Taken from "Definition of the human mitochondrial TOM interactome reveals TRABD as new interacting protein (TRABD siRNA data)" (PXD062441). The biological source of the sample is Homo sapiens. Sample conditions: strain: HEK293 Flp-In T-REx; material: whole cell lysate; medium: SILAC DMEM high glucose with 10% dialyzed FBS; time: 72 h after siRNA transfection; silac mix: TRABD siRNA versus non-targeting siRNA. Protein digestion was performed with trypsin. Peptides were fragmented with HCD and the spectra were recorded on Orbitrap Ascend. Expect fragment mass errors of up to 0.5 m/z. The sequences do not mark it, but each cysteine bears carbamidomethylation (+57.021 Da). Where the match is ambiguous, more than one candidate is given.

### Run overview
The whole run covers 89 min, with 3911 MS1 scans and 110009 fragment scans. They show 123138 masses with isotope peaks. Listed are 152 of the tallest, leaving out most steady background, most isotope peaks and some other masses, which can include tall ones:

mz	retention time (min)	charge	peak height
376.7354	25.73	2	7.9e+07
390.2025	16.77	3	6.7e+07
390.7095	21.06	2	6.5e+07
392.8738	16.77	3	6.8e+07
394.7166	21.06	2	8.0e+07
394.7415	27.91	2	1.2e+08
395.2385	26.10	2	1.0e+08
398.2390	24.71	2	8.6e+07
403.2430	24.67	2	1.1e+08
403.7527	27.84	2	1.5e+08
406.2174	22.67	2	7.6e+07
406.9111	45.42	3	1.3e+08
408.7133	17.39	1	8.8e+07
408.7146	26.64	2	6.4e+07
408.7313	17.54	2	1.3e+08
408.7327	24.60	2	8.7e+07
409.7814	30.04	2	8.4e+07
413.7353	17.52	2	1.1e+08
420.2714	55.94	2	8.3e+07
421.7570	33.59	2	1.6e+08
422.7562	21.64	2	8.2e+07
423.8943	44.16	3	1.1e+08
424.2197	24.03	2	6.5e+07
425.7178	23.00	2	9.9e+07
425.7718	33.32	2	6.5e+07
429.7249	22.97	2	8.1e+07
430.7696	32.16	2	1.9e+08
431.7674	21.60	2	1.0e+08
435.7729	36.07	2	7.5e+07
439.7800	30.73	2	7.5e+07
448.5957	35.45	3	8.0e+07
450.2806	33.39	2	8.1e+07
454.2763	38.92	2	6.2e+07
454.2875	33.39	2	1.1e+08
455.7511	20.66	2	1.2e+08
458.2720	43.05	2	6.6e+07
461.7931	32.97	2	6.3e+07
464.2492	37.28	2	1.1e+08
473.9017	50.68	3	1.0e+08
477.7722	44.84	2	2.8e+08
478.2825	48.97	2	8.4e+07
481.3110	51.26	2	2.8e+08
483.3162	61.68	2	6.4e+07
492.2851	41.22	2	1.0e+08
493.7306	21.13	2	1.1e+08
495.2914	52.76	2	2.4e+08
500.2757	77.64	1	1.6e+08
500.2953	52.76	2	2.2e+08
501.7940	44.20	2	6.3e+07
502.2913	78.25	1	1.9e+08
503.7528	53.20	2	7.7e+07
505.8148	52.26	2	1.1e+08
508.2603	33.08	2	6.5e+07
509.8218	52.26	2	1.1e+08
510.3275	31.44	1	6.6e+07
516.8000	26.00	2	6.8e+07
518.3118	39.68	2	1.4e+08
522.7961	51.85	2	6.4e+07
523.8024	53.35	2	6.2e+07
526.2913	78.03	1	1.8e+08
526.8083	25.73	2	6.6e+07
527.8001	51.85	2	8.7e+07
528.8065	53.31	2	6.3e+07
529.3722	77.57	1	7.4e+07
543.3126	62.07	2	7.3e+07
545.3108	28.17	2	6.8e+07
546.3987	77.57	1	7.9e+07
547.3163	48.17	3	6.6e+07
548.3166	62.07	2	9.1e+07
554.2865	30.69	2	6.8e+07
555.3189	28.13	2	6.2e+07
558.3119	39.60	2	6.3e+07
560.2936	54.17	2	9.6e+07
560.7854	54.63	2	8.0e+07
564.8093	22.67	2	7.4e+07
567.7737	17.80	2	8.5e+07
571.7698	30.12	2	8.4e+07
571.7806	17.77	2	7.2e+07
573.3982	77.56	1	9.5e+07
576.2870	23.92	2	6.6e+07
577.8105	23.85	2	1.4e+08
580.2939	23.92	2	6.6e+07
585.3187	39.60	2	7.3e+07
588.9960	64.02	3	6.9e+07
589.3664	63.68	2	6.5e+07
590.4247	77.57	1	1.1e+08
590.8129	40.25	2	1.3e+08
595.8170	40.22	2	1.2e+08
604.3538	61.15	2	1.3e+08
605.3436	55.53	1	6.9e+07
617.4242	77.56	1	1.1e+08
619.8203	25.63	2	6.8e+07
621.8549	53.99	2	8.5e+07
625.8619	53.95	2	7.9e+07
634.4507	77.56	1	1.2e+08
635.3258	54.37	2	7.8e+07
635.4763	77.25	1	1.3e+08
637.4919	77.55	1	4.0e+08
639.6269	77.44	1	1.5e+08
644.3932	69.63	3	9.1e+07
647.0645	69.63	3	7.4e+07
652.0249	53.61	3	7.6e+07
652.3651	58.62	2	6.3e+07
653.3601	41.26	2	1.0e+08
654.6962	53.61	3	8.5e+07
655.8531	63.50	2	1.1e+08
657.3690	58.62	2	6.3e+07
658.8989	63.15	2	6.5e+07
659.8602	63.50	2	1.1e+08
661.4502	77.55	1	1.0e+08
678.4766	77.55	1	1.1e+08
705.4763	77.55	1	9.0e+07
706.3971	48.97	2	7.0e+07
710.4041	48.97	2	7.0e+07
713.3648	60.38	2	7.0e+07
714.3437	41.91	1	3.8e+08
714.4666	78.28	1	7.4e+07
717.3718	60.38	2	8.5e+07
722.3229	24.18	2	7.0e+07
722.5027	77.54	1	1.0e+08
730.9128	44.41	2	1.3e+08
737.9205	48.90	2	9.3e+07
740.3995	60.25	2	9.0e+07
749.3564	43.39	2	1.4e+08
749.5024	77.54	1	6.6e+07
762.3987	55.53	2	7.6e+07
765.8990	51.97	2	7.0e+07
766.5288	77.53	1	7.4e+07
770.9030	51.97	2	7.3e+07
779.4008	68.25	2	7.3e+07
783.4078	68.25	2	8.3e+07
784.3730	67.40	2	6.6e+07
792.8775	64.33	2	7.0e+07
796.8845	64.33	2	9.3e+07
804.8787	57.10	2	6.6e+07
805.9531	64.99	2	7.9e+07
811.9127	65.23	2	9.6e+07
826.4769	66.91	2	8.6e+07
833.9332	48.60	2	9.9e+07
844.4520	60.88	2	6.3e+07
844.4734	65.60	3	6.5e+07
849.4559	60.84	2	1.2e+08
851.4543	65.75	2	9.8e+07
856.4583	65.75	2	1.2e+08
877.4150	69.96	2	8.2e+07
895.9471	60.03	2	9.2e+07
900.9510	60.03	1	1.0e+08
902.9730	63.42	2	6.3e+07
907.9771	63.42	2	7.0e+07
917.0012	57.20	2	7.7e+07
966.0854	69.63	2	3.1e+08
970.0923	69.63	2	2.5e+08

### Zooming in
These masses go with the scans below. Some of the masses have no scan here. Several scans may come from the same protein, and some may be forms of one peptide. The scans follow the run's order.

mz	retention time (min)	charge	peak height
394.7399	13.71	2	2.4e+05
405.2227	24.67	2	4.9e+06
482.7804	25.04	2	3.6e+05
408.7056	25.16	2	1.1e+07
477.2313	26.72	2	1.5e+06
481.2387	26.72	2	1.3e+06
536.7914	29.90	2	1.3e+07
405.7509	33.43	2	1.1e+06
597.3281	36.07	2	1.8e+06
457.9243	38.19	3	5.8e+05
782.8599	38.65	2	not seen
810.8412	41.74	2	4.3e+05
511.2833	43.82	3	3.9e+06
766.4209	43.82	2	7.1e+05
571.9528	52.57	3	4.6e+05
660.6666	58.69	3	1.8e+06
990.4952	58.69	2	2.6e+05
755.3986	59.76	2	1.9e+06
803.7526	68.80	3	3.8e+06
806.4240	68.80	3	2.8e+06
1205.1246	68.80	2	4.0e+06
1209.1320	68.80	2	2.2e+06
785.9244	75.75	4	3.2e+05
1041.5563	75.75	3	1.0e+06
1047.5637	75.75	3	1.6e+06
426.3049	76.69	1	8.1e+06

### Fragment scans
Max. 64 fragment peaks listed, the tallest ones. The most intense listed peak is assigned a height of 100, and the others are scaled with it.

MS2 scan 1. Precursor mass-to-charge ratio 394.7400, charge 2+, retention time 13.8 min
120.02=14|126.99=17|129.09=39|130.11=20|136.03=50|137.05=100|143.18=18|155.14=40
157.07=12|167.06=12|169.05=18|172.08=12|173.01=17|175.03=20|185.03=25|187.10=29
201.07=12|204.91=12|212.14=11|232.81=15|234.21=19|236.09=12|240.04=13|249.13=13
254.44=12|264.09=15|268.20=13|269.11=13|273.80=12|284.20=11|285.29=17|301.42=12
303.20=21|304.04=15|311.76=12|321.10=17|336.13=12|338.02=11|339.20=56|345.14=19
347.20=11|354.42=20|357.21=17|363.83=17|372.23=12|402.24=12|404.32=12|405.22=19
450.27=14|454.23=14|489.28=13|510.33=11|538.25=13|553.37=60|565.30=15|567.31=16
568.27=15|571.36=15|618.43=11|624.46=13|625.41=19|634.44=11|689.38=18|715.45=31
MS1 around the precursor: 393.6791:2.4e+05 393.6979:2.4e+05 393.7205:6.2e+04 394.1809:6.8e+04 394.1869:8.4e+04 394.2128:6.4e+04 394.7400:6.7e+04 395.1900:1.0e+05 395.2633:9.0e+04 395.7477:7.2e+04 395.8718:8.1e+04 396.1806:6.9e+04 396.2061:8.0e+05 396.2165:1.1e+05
Best match: VK[Label:13C(6)15N(2)]VDGPR[Label:13C(6)15N(4)] - 99%
Annotation: 553.37 is y5; 339.20 is y3; 185.03 is y1; 689.38 is y6; 450.27 is b4; 454.23 is y4; 489.28 is b5-H2O; 167.06 is y1-H2O; 236.09 is b2

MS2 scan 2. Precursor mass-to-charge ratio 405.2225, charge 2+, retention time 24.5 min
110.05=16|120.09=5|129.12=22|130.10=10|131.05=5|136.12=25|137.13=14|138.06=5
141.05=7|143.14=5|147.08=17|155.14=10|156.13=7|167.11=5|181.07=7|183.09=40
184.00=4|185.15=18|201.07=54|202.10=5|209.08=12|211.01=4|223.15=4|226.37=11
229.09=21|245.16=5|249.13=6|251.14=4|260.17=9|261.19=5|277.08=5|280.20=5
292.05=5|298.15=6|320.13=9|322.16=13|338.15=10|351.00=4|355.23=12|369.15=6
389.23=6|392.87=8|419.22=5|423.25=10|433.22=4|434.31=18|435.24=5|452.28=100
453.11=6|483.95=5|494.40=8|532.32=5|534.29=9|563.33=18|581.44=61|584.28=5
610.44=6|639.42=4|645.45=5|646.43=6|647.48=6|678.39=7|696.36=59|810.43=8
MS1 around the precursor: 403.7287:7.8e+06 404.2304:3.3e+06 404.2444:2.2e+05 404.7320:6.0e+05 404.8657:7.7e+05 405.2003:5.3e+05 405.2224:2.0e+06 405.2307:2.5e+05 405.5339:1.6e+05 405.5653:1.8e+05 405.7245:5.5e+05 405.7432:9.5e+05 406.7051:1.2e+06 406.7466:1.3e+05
Best match: IDEPGLR[Label:13C(6)15N(4)] - 99%
Annotation: 452.28 is y4; 581.44 is y5; 696.36 is y6; 201.07 is a2; 229.09 is b2; 563.33 is y5-H2O; 185.15 is y1; 434.31 is y4-H2O; 355.23 is y3; 338.15 is y3-NH3; 678.39 is y6-H2O; 298.15 is y2; 453.11 is y4 isotope; 167.11 is y1-H2O; 280.20 is y2-H2O; 211.01 is b2-H2O

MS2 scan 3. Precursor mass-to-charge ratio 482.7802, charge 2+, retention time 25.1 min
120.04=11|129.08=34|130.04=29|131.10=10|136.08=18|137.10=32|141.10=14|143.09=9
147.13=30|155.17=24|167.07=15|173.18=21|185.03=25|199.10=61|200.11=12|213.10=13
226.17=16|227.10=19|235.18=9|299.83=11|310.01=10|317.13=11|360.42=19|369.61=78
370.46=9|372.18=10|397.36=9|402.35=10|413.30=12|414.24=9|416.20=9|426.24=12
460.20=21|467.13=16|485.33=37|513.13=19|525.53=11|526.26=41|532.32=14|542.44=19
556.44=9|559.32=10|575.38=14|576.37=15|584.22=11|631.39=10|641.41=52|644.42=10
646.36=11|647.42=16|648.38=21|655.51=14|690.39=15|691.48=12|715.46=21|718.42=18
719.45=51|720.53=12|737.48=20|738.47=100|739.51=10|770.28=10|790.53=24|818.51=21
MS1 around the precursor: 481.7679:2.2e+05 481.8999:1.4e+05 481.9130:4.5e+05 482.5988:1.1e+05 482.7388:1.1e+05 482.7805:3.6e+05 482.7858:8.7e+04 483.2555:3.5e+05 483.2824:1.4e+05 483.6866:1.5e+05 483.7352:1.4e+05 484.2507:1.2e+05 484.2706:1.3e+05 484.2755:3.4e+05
Best match: ILPDSGGVAK[Label:13C(6)15N(2)] - 99%
Annotation: 738.47 is y8; 369.61 is y8^2; 199.10 is a2; 641.41 is y7; 526.26 is y6 or b5; 137.10 is y1-H2O; 155.17 is y1; 227.10 is b2; 226.17 is y2

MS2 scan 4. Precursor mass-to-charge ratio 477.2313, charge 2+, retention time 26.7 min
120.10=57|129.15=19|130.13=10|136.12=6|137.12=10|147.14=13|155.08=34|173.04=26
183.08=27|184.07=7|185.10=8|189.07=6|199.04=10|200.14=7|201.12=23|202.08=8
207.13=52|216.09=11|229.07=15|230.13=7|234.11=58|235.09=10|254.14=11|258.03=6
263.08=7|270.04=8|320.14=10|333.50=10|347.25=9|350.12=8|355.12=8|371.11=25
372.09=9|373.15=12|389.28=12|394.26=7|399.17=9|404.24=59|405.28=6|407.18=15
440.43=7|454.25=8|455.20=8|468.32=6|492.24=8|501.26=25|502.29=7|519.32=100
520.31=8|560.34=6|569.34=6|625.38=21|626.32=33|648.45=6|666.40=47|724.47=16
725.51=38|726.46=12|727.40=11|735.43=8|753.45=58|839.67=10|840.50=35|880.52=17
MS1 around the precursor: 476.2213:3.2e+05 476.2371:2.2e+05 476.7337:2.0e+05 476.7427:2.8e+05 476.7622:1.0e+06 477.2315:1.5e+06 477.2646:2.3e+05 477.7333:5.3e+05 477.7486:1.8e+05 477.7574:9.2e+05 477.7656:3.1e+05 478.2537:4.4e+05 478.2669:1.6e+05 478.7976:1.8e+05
Best match: EASFDGISK - 99%
Annotation: 519.32 is y5; 404.24 is y4; 753.45 is y7; 234.11 is y2; 120.10 is imm(F); 666.40 is y6; 183.08 is b2-H2O; 173.04 is a2; 501.26 is y5-H2O; 201.12 is b2; 129.15 is y1-H2O; 407.18 is a4; 147.14 is y1; 347.25 is y3; 520.31 is y5 isotope; 270.04 is b3-H2O; 735.43 is y7-H2O; 648.45 is y6-H2O; 405.28 is y4 isotope; 468.32 is prec-H2O^2

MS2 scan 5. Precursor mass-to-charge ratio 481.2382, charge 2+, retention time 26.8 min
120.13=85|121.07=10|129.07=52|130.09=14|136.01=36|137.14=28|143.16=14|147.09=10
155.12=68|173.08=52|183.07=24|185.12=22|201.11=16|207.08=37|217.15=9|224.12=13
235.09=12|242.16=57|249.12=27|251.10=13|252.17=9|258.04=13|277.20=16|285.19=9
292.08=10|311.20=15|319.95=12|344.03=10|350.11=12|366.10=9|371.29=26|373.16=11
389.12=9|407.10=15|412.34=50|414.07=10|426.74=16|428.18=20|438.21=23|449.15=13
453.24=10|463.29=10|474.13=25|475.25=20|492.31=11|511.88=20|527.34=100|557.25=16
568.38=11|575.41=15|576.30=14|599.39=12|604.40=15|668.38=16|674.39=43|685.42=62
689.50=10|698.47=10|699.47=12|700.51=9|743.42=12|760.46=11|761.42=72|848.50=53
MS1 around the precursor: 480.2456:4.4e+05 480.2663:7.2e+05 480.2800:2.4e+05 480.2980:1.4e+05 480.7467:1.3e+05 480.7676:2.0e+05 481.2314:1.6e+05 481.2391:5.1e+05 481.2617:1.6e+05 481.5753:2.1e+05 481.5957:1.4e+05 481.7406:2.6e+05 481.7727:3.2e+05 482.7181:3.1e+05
Compared with scan 4, this peptide measures about 8.01 Da heavier. Recurring here: that scan's b2. Moved by the same mass: that scan's y1 to 155.12, y2 to 242.16, y4 to 412.34, y5 to 527.34, y6 to 674.39.
Best match: EASFDGISK[Label:13C(6)15N(2)] - 99%
Annotation: 527.34 is y5; 120.13 is imm(F); 761.42 is y7; 155.12 is y1; 242.16 is y2; 173.08 is a2; 412.34 is y4; 674.39 is y6; 207.08 is y4^2; 183.07 is b2-H2O; 201.11 is b2; 743.42 is y7-H2O

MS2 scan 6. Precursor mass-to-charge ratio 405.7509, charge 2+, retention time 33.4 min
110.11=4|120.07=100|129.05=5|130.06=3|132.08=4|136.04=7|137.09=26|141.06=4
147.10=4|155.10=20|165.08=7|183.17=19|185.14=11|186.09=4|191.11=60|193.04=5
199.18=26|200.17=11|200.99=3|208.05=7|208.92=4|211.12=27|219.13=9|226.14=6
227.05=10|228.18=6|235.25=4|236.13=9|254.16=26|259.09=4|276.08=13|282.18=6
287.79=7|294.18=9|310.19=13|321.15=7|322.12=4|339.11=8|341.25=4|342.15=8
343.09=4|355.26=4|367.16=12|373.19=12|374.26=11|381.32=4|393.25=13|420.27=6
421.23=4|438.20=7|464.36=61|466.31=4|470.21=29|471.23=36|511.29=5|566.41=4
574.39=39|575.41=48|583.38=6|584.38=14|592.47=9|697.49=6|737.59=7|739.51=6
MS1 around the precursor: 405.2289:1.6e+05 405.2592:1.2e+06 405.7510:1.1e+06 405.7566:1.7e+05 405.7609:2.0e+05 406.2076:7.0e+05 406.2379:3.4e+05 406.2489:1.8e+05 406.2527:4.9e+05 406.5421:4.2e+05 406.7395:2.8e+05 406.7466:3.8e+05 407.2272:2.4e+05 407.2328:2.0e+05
Best match: AFQPLVK[Label:13C(6)15N(2)] - 99%
Annotation: 120.07 is imm(F); 464.36 is y4; 191.11 is a2; 254.16 is y2; 137.09 is y1-H2O; 155.10 is y1; 367.16 is y3; 236.13 is y2-H2O; 592.47 is y5; 219.13 is b2; 739.51 is y6

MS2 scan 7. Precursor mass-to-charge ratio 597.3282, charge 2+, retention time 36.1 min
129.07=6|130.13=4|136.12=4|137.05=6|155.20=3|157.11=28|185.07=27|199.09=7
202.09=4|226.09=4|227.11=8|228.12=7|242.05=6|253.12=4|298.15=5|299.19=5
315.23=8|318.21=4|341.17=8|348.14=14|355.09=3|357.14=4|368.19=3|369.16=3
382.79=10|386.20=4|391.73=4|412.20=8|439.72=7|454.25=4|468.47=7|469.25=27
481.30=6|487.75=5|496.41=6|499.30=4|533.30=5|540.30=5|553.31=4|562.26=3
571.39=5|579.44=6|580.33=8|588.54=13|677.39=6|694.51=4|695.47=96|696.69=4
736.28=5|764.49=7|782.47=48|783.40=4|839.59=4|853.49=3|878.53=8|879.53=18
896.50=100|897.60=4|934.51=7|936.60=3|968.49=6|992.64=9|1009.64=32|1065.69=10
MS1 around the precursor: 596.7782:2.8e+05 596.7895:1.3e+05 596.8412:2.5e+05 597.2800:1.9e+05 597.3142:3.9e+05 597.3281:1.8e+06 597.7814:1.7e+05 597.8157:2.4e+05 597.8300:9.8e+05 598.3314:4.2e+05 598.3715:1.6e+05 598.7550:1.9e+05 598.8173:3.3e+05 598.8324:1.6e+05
Best match: ALINSPEGAVGR[Label:13C(6)15N(4)] - 99%
Annotation: 896.50 is y9; 695.47 is y7; 782.47 is y8; 1009.64 is y10; 157.11 is a2; 185.07 is y1 or b2; 469.25 is y5; 879.53 is y9-NH3; 348.14 is y7^2; 588.54 is prec-H2O^2; 382.79 is y8-H2O^2; 992.64 is b11-NH3 or y10-NH3; 878.53 is y9-H2O; 341.17 is y3; 580.33 is y6-H2O; 934.51 is b10-H2O; 579.44 is b6-NH3; 677.39 is y7-H2O; 242.05 is y2; 481.30 is b5-H2O; 298.15 is b3; 783.40 is y8 isotope; 897.60 is y9 isotope; 499.30 is b5; 853.49 is b9

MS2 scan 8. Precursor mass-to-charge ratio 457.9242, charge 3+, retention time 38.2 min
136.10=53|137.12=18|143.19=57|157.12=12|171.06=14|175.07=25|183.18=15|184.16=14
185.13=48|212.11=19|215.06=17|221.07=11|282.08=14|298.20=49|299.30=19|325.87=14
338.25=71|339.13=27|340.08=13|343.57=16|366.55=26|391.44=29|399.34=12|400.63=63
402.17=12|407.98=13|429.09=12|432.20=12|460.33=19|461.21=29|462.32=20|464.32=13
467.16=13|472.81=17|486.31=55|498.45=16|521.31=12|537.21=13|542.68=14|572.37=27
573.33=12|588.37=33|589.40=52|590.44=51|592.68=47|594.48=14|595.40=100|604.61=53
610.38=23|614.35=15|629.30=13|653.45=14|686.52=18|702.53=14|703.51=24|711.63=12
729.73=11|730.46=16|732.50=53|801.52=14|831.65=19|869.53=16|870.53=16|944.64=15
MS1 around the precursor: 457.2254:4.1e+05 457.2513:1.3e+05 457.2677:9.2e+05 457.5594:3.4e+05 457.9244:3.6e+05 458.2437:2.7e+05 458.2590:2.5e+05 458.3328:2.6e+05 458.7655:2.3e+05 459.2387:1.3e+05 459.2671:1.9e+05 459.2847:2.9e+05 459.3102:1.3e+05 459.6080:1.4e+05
Best match: AVQELVHPVVDR[Label:13C(6)15N(4)] - 99%
Annotation: 595.40 is y5; 143.19 is a2; 732.50 is y6; 298.20 is y5^2; 185.13 is y1; 831.65 is y7; 472.81 is y8^2; 498.45 is y4; 944.64 is y8; 594.48 is b11^2; 537.21 is b10^2 or y9^2; 399.34 is y3

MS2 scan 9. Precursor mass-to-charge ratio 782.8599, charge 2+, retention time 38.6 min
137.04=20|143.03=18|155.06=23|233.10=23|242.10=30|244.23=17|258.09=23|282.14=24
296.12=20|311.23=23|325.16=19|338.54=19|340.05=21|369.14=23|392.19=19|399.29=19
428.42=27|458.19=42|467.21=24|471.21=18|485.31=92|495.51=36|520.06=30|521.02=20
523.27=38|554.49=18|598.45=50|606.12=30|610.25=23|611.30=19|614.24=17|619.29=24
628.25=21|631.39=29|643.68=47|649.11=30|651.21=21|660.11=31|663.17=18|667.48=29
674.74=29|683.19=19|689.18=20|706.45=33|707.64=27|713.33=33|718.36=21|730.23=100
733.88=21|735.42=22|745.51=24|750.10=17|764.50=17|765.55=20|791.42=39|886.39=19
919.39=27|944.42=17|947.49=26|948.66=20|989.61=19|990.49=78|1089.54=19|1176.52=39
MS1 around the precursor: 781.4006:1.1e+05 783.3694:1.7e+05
Best match: LFQSVAQCCMGQK[Label:13C(6)15N(2)] - 99%
Annotation: 990.49 is y8; 791.42 is y6; 1176.52 is y10; 631.39 is y5; 919.39 is y7; 155.06 is y1; 1089.54 is y9; 471.21 is y4

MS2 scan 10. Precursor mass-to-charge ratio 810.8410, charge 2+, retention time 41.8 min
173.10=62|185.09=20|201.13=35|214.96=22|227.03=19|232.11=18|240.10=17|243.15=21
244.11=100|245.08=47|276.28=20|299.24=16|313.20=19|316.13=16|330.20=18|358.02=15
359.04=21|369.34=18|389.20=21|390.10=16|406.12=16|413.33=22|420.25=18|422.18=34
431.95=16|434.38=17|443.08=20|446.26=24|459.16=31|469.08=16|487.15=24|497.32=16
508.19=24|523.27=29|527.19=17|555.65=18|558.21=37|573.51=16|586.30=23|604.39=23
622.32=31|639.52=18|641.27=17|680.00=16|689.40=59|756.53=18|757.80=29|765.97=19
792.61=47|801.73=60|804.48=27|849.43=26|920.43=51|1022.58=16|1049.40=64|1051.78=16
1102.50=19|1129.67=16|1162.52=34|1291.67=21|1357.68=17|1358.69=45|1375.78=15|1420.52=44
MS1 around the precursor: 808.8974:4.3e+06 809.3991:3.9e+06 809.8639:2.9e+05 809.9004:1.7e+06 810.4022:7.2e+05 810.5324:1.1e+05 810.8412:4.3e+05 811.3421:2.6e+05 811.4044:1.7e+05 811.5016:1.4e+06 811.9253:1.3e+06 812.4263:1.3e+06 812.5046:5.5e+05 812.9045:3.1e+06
Best match: TVEEIEACMAGCDK[Label:13C(6)15N(2)] - 99%
Annotation: 1049.40 is y9; 173.10 is a2; 801.73 is prec-H2O^2; 689.40 is y6; 920.43 is y8; 1420.52 is y12; 558.21 is y5; 201.13 is b2; 1162.52 is y10; 459.16 is b4; 849.43 is y7; 487.15 is y4; 1291.67 is y11; 330.20 is b3

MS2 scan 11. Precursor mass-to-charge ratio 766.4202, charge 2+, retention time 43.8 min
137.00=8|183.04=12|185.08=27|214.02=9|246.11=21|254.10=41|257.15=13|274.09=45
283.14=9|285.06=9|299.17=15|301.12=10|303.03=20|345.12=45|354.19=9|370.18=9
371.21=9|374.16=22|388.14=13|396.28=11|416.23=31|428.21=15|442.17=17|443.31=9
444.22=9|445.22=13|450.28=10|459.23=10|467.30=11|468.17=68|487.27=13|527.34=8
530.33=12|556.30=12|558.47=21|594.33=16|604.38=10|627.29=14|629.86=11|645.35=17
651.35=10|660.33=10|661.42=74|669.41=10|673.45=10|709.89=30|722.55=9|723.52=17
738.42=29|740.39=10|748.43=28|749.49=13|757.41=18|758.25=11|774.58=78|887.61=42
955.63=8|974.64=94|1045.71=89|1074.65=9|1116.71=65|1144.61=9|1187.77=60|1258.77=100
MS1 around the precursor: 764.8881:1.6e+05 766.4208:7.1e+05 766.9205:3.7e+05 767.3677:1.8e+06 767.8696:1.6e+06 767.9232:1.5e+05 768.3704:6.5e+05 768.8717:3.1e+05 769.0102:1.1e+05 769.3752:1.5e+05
Best match: LCAAAASILGK[Label:13C(6)15N(2)]PADR[Label:13C(6)15N(4)] - 99%
Annotation: 1258.77 is y13; 974.64 is y9; 1045.71 is y10; 774.58 is y7; 661.42 is y6; 468.17 is y4; 1116.71 is y11; 1187.77 is y12; 345.12 is b3; 274.09 is b2; 887.61 is y8; 416.23 is b4; 709.89 is y14^2; 185.08 is y1; 246.11 is a2; 645.35 is b7; 627.29 is b7-H2O; 487.27 is b5; 530.33 is a6; 629.86 is y13^2; 604.38 is y5; 450.28 is y4-H2O; 459.23 is a5; 740.39 is b8-H2O; 283.14 is y2-NH3; 1144.61 is b12-NH3; 354.19 is y3-NH3; 371.21 is y3

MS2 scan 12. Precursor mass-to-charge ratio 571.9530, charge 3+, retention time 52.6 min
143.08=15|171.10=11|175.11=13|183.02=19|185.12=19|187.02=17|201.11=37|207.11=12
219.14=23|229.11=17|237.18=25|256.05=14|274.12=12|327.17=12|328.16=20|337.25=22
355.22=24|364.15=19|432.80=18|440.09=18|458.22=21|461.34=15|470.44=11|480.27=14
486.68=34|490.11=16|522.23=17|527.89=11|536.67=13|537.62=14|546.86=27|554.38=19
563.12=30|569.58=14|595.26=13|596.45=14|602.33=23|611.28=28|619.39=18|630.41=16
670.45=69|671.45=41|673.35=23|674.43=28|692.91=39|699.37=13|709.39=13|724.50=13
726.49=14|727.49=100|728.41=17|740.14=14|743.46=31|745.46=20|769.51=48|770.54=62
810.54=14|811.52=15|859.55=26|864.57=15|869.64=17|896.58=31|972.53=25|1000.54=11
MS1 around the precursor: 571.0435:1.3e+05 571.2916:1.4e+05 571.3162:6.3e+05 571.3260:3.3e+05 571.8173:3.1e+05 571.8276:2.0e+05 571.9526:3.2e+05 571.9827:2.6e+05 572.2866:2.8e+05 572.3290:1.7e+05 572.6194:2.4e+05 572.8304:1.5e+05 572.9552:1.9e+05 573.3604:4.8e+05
Best match: EVTYELDHPGFQIR[Label:13C(6)15N(4)] - 99%
Annotation: 727.49 is y6; 692.91 is y11^2; 201.11 is a2; 743.46 is y12^2; 611.28 is y10^2; 546.86 is y9^2; 185.12 is y1; 432.80 is y7^2; 728.41 is y6 isotope; 229.11 is b2; 630.41 is y5; 864.57 is y7

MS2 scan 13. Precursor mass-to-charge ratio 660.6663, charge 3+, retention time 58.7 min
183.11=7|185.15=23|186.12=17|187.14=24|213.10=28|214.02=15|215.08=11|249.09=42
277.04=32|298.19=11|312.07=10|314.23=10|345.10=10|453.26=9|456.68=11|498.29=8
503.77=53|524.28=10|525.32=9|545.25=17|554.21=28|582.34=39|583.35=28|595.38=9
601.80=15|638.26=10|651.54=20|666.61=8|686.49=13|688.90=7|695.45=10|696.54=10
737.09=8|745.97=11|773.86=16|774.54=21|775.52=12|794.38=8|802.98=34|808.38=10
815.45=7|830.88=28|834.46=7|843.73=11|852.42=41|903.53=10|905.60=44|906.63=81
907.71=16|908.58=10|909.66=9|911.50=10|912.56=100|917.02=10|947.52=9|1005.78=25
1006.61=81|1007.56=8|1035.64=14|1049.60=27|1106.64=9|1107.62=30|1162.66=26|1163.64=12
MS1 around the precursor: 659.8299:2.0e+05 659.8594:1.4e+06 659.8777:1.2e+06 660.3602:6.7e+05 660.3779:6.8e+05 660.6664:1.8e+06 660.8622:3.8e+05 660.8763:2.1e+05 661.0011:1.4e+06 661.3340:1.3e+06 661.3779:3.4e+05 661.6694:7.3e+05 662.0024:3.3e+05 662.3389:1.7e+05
Best match: FEVNNTILHPEIVECR[Label:13C(6)15N(4)] - 99%
Annotation: 912.56 is y7; 249.09 is a2; 852.42 is y14^2; 802.98 is y13^2; 277.04 is b2; 1049.60 is y8; 1162.66 is y9; 185.15 is y1; 686.49 is y5; 1163.64 is y9 isotope; 745.97 is y12^2; 917.02 is y15^2; 638.26 is y10^2; 695.45 is b12-H2O^2; 737.09 is y12-H2O^2; 688.90 is y11^2; 815.45 is y6

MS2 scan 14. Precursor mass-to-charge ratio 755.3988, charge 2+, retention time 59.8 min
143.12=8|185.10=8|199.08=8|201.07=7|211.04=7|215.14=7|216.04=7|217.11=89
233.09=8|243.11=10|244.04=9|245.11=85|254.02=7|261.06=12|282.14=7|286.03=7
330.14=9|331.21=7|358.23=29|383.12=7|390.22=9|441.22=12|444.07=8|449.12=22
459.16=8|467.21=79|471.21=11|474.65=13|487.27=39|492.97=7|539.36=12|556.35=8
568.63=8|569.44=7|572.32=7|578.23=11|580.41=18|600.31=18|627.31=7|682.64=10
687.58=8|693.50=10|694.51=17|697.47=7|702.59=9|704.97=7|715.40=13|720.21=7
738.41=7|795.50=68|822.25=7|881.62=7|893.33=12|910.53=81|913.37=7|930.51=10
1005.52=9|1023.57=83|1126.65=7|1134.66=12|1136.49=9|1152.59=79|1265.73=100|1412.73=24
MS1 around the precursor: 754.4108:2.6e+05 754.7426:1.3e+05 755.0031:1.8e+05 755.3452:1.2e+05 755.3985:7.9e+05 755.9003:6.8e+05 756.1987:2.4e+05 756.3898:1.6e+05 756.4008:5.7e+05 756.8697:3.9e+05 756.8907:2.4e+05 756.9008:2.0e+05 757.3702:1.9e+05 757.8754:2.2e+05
Best match: PFLELDTNLPANR[Label:13C(6)15N(4)] - 99%
Annotation: 1265.73 is y11; 217.11 is a2; 245.11 is b2; 1023.57 is y9; 910.53 is y8; 1152.59 is y10; 467.21 is y4; 795.50 is y7; 487.27 is b4; 358.23 is b3; 1412.73 is y12; 600.31 is b5; 580.41 is y5; 694.51 is y6; 715.40 is b6; 1134.66 is y10-H2O; 930.51 is b8; 1005.52 is y9-H2O; 330.14 is a3; 459.16 is a4; 185.10 is y1; 282.14 is y2-NH3; 697.47 is b6-H2O; 572.32 is a5; 913.37 is b8-NH3

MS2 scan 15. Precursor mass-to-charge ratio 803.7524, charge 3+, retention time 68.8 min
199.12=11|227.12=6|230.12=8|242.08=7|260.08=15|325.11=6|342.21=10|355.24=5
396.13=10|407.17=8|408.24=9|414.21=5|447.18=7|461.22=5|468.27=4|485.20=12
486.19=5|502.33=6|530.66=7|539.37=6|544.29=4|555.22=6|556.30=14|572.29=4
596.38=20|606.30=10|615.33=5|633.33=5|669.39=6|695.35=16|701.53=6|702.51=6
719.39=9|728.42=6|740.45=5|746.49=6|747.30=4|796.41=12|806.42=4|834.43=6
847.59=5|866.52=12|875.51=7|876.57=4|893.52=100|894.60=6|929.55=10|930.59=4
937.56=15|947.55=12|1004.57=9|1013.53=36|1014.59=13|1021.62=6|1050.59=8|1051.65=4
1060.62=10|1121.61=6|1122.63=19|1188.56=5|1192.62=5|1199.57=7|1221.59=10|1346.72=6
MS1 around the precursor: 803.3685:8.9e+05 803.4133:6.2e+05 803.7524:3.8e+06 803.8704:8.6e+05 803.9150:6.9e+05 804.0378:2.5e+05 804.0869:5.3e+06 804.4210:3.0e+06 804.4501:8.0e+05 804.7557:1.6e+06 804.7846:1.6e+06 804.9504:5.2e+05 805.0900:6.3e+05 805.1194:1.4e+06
Best match: LLDFGSLSNLQVTQPTVGMNFK - 99%
Annotation: 893.52 is y8; 596.38 is y5; 1122.63 is y10; 695.35 is y6; 947.55 is b9; 796.41 is y7; 199.12 is a2; 342.21 is b3; 1060.62 is b10; 929.55 is b9-H2O; 1221.59 is y11; 1004.57 is y9-NH3; 408.24 is y3; 875.51 is y8-H2O; 894.60 is y8 isotope; 1021.62 is y9; 728.42 is b7-H2O; 227.12 is b2; 539.37 is y4; 746.49 is b7; 633.33 is b6; 615.33 is b6-H2O; 1188.56 is b11; 876.57 is y8-H2O isotope; 930.59 is b9-H2O isotope

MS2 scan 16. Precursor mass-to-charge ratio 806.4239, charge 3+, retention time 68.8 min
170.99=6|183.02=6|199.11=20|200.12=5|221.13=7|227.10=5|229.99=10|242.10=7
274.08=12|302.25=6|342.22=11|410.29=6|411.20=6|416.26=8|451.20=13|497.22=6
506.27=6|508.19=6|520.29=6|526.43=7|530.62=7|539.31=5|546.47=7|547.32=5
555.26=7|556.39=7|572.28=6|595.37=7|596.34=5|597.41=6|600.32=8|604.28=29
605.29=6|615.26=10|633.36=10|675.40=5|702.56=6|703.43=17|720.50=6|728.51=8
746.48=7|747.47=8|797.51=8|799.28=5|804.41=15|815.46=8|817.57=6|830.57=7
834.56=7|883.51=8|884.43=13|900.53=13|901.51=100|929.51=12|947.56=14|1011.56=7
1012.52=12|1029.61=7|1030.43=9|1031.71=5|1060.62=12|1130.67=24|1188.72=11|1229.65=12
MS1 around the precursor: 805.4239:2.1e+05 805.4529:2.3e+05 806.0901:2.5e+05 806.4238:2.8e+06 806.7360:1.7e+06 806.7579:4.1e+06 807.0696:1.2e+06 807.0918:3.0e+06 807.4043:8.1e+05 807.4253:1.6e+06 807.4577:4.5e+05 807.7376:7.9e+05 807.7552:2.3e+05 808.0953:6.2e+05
Relative to scan 15, the neutral mass is about 8.01 Da heavier. Recurring here: scan 15's b2, b3, b6, b7, b9, b10 and b11. Shifted by that mass: scan 15's y3 to 416.26, y5 to 604.28, y6 to 703.43, y7 to 804.41, y8 to 901.51.
Best match: LLDFGSLSNLQVTQPTVGMNFK[Label:13C(6)15N(2)] - 99%
Annotation: 901.51 is y8; 604.28 is y5; 1130.67 is y10; 703.43 is y6; 804.41 is y7; 947.56 is b9; 884.43 is y8-NH3; 451.20 is y8^2; 929.51 is b9-H2O; 1229.65 is y11; 1060.62 is b10; 1012.52 is y9-NH3; 1188.72 is b11; 342.22 is b3; 615.26 is y11^2 or b6-H2O; 633.36 is b6; 416.26 is y3; 883.51 is y8-H2O; 728.51 is b7-H2O; 815.46 is b8-H2O; 1029.61 is y9; 1011.56 is y9-H2O; 746.48 is b7; 546.47 is b5; 302.25 is y2; 605.29 is y5 isotope; 227.10 is b2

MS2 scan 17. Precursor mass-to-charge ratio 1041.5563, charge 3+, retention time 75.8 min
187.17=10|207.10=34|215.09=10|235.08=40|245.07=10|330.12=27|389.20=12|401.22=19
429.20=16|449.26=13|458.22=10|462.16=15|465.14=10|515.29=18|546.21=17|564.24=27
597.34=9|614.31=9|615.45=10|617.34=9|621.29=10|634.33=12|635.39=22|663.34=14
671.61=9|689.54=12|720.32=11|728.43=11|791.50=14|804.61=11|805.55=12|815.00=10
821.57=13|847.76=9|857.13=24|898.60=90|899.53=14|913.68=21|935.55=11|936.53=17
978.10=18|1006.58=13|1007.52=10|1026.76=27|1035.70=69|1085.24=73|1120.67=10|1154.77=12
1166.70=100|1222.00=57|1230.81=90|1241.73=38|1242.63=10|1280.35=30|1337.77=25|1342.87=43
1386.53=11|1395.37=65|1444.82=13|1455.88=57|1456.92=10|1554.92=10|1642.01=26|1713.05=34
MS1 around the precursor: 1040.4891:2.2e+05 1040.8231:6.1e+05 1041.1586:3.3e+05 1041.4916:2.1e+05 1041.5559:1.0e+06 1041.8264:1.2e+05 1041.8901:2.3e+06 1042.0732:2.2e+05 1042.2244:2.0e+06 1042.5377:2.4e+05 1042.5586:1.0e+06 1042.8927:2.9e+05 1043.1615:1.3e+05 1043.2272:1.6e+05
Best match: YAVDDVQYVDEIASVLTSQKPSVLLTLR - 99%
Annotation: 1166.70 is y21^2; 1230.81 is y22^2; 898.60 is y8; 1085.24 is y20^2; 1395.37 is y25^2; 1455.88 is y13; 1342.87 is y12; 235.08 is b2; 1241.73 is y11; 1713.05 is y16; 207.10 is a2; 1280.35 is y23^2; 1026.76 is y9; 564.24 is b5; 1642.01 is y15; 1337.77 is y24^2; 857.13 is y16^2; 913.68 is y17^2; 401.22 is y7^2; 978.10 is y18^2; 546.21 is b5-H2O; 791.50 is b7; 663.34 is b6; 899.53 is y8 isotope; 821.57 is y15^2; 449.26 is b4; 1444.82 is y26^2; 389.20 is y3; 1154.77 is y10; 728.43 is y13^2; 615.45 is y5; 1456.92 is y13 isotope; 1554.92 is y14; 1242.63 is y11 isotope; 597.34 is y5-H2O

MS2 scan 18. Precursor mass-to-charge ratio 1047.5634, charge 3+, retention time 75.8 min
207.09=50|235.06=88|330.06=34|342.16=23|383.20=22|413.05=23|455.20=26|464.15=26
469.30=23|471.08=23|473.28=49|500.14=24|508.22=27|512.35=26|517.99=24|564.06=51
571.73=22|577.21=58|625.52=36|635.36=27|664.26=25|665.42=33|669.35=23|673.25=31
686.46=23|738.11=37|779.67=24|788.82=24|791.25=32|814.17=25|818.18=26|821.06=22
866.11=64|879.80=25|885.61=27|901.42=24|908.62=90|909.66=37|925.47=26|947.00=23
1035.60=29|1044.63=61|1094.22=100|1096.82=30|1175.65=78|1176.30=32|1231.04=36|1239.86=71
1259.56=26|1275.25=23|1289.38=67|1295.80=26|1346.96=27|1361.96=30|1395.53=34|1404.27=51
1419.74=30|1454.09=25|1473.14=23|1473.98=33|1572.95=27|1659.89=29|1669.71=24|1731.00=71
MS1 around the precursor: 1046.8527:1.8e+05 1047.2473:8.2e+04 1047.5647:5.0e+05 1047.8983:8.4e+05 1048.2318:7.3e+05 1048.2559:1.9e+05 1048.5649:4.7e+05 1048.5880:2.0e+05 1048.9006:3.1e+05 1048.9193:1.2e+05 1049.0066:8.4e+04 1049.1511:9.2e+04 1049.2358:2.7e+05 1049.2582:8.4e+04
Against scan 17, the neutral mass is about 18.02 Da heavier. Recurring here: that scan's b2, b5 and b7. Shifted by that mass: scan 17's y9 to 1044.63, y11 to 1259.56, y13 to 1473.98, y14 to 1572.95, y15 to 1659.89.
Best match: YAVDDVQYVDEIASVLTSQK[Label:13C(6)15N(2)]PSVLLTLR[Label:13C(6)15N(4)] - 99%
Annotation: 1094.22 is y20^2; 908.62 is y8; 235.06 is b2; 1175.65 is y21^2; 1731.00 is y16; 1239.86 is y22^2; 1289.38 is y23^2; 866.11 is y16^2; 1044.63 is y9; 564.06 is b5; 1404.27 is y25^2; 207.09 is a2; 909.66 is y8 isotope; 625.52 is y5; 1473.98 is y13; 791.25 is b7; 1035.60 is y19-H2O^2 or b9-H2O; 1659.89 is y15; 635.36 is a6; 1572.95 is y14; 1346.96 is y24^2; 1259.56 is y11; 512.35 is y4; 1454.09 is y26^2

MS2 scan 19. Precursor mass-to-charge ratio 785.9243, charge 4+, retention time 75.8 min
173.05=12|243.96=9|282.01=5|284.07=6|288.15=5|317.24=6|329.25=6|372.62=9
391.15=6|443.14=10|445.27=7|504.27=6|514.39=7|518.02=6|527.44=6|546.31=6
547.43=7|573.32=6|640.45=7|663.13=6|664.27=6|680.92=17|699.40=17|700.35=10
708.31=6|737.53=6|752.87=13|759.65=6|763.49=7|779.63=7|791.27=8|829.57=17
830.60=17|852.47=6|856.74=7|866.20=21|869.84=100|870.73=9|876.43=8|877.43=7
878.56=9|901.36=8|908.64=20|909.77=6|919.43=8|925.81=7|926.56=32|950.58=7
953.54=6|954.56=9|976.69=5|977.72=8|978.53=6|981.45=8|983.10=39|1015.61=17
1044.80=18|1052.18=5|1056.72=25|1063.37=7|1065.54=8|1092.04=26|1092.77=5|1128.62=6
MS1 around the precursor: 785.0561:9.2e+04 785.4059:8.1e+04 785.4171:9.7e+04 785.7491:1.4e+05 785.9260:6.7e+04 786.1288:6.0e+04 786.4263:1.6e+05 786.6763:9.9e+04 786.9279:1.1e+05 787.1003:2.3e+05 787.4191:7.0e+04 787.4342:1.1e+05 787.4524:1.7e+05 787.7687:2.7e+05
Same neutral mass as scan 18, in a different charge state and at about the same time. The peaks in common include that scan's b7, y8 and y16^2.
Best match: YAVDDVQYVDEIASVLTSQK[Label:13C(6)15N(2)]PSVLLTLR[Label:13C(6)15N(4)] - 90%
Annotation: 926.56 is a8; 866.20 is y16^2; 908.64 is y8; 1044.80 is y9 or y19^2; 680.92 is y12^2; 954.56 is b8; 791.27 is b7; 737.53 is y13^2; 909.77 is y8 isotope; 546.31 is b5-H2O

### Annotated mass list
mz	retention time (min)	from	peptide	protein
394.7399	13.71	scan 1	VK[Label:13C(6)15N(2)]VDGPR[Label:13C(6)15N(4)]	SRSF1
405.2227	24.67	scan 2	IDEPGLR[Label:13C(6)15N(4)]	PEPD
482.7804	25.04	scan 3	ILPDSGGVAK[Label:13C(6)15N(2)]	CNOT1
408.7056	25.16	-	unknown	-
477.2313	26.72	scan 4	EASFDGISK	PEPD
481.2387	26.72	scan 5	EASFDGISK[Label:13C(6)15N(2)]	PEPD
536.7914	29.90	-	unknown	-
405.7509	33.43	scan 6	AFQPLVK[Label:13C(6)15N(2)]	DNASE2
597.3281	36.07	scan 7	ALINSPEGAVGR[Label:13C(6)15N(4)]	DNASE2
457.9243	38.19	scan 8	AVQELVHPVVDR[Label:13C(6)15N(4)]	CNOT1
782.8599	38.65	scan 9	LFQSVAQCCMGQK[Label:13C(6)15N(2)]	CNOT1
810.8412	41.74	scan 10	TVEEIEACMAGCDK[Label:13C(6)15N(2)]	PEPD
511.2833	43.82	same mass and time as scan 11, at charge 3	LCAAAASILGK[Label:13C(6)15N(2)]PADR[Label:13C(6)15N(4)]	DDT (or a close relative)
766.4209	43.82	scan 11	LCAAAASILGK[Label:13C(6)15N(2)]PADR[Label:13C(6)15N(4)]	DDT (or a close relative)
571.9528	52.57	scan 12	EVTYELDHPGFQIR[Label:13C(6)15N(4)]	CNOT1
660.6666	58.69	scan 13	FEVNNTILHPEIVECR[Label:13C(6)15N(4)]	PEPD
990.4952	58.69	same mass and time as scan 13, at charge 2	FEVNNTILHPEIVECR[Label:13C(6)15N(4)]	PEPD
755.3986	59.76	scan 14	PFLELDTNLPANR[Label:13C(6)15N(4)]	DDT (or a close relative)
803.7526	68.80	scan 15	LLDFGSLSNLQVTQPTVGMNFK	RPS17
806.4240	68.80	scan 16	LLDFGSLSNLQVTQPTVGMNFK[Label:13C(6)15N(2)]	RPS17
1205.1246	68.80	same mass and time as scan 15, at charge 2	LLDFGSLSNLQVTQPTVGMNFK	RPS17
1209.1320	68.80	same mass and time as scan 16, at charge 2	LLDFGSLSNLQVTQPTVGMNFK[Label:13C(6)15N(2)]	RPS17
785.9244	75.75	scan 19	YAVDDVQYVDEIASVLTSQK[Label:13C(6)15N(2)]PSVLLTLR[Label:13C(6)15N(4)]	PEPD
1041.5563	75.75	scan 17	YAVDDVQYVDEIASVLTSQKPSVLLTLR	PEPD
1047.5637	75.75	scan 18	YAVDDVQYVDEIASVLTSQK[Label:13C(6)15N(2)]PSVLLTLR[Label:13C(6)15N(4)]	PEPD
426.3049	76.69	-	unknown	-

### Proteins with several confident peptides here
- Scans 2, 4, 5, 10, 13, 17, 18 and 19: 5 peptides of Xaa-Pro dipeptidase (PEPD, P12955). These scans cover residues 121-148, 160-184, 389-395 and 471-484 of its 493 residues.
- Scans 3, 8, 9 and 12: 4 peptides of CCR4-NOT transcription complex subunit 1 (CNOT1, A5YKK6). These scans cover residues 239-248, 356-369, 1400-1411 and 2352-2364 of its 2376 residues.
- Scans 6 and 7: 2 peptides of Deoxyribonuclease-2-alpha (DNASE2, O00115). These scans cover residues 66-77 and 336-342 of its 360 residues.
- Scans 11 and 14: 2 peptides of D-dopachrome decarboxylase (DDT, P30046). These scans cover residues 2-14 and 23-37 of its 118 residues. Each could also come from a close relative.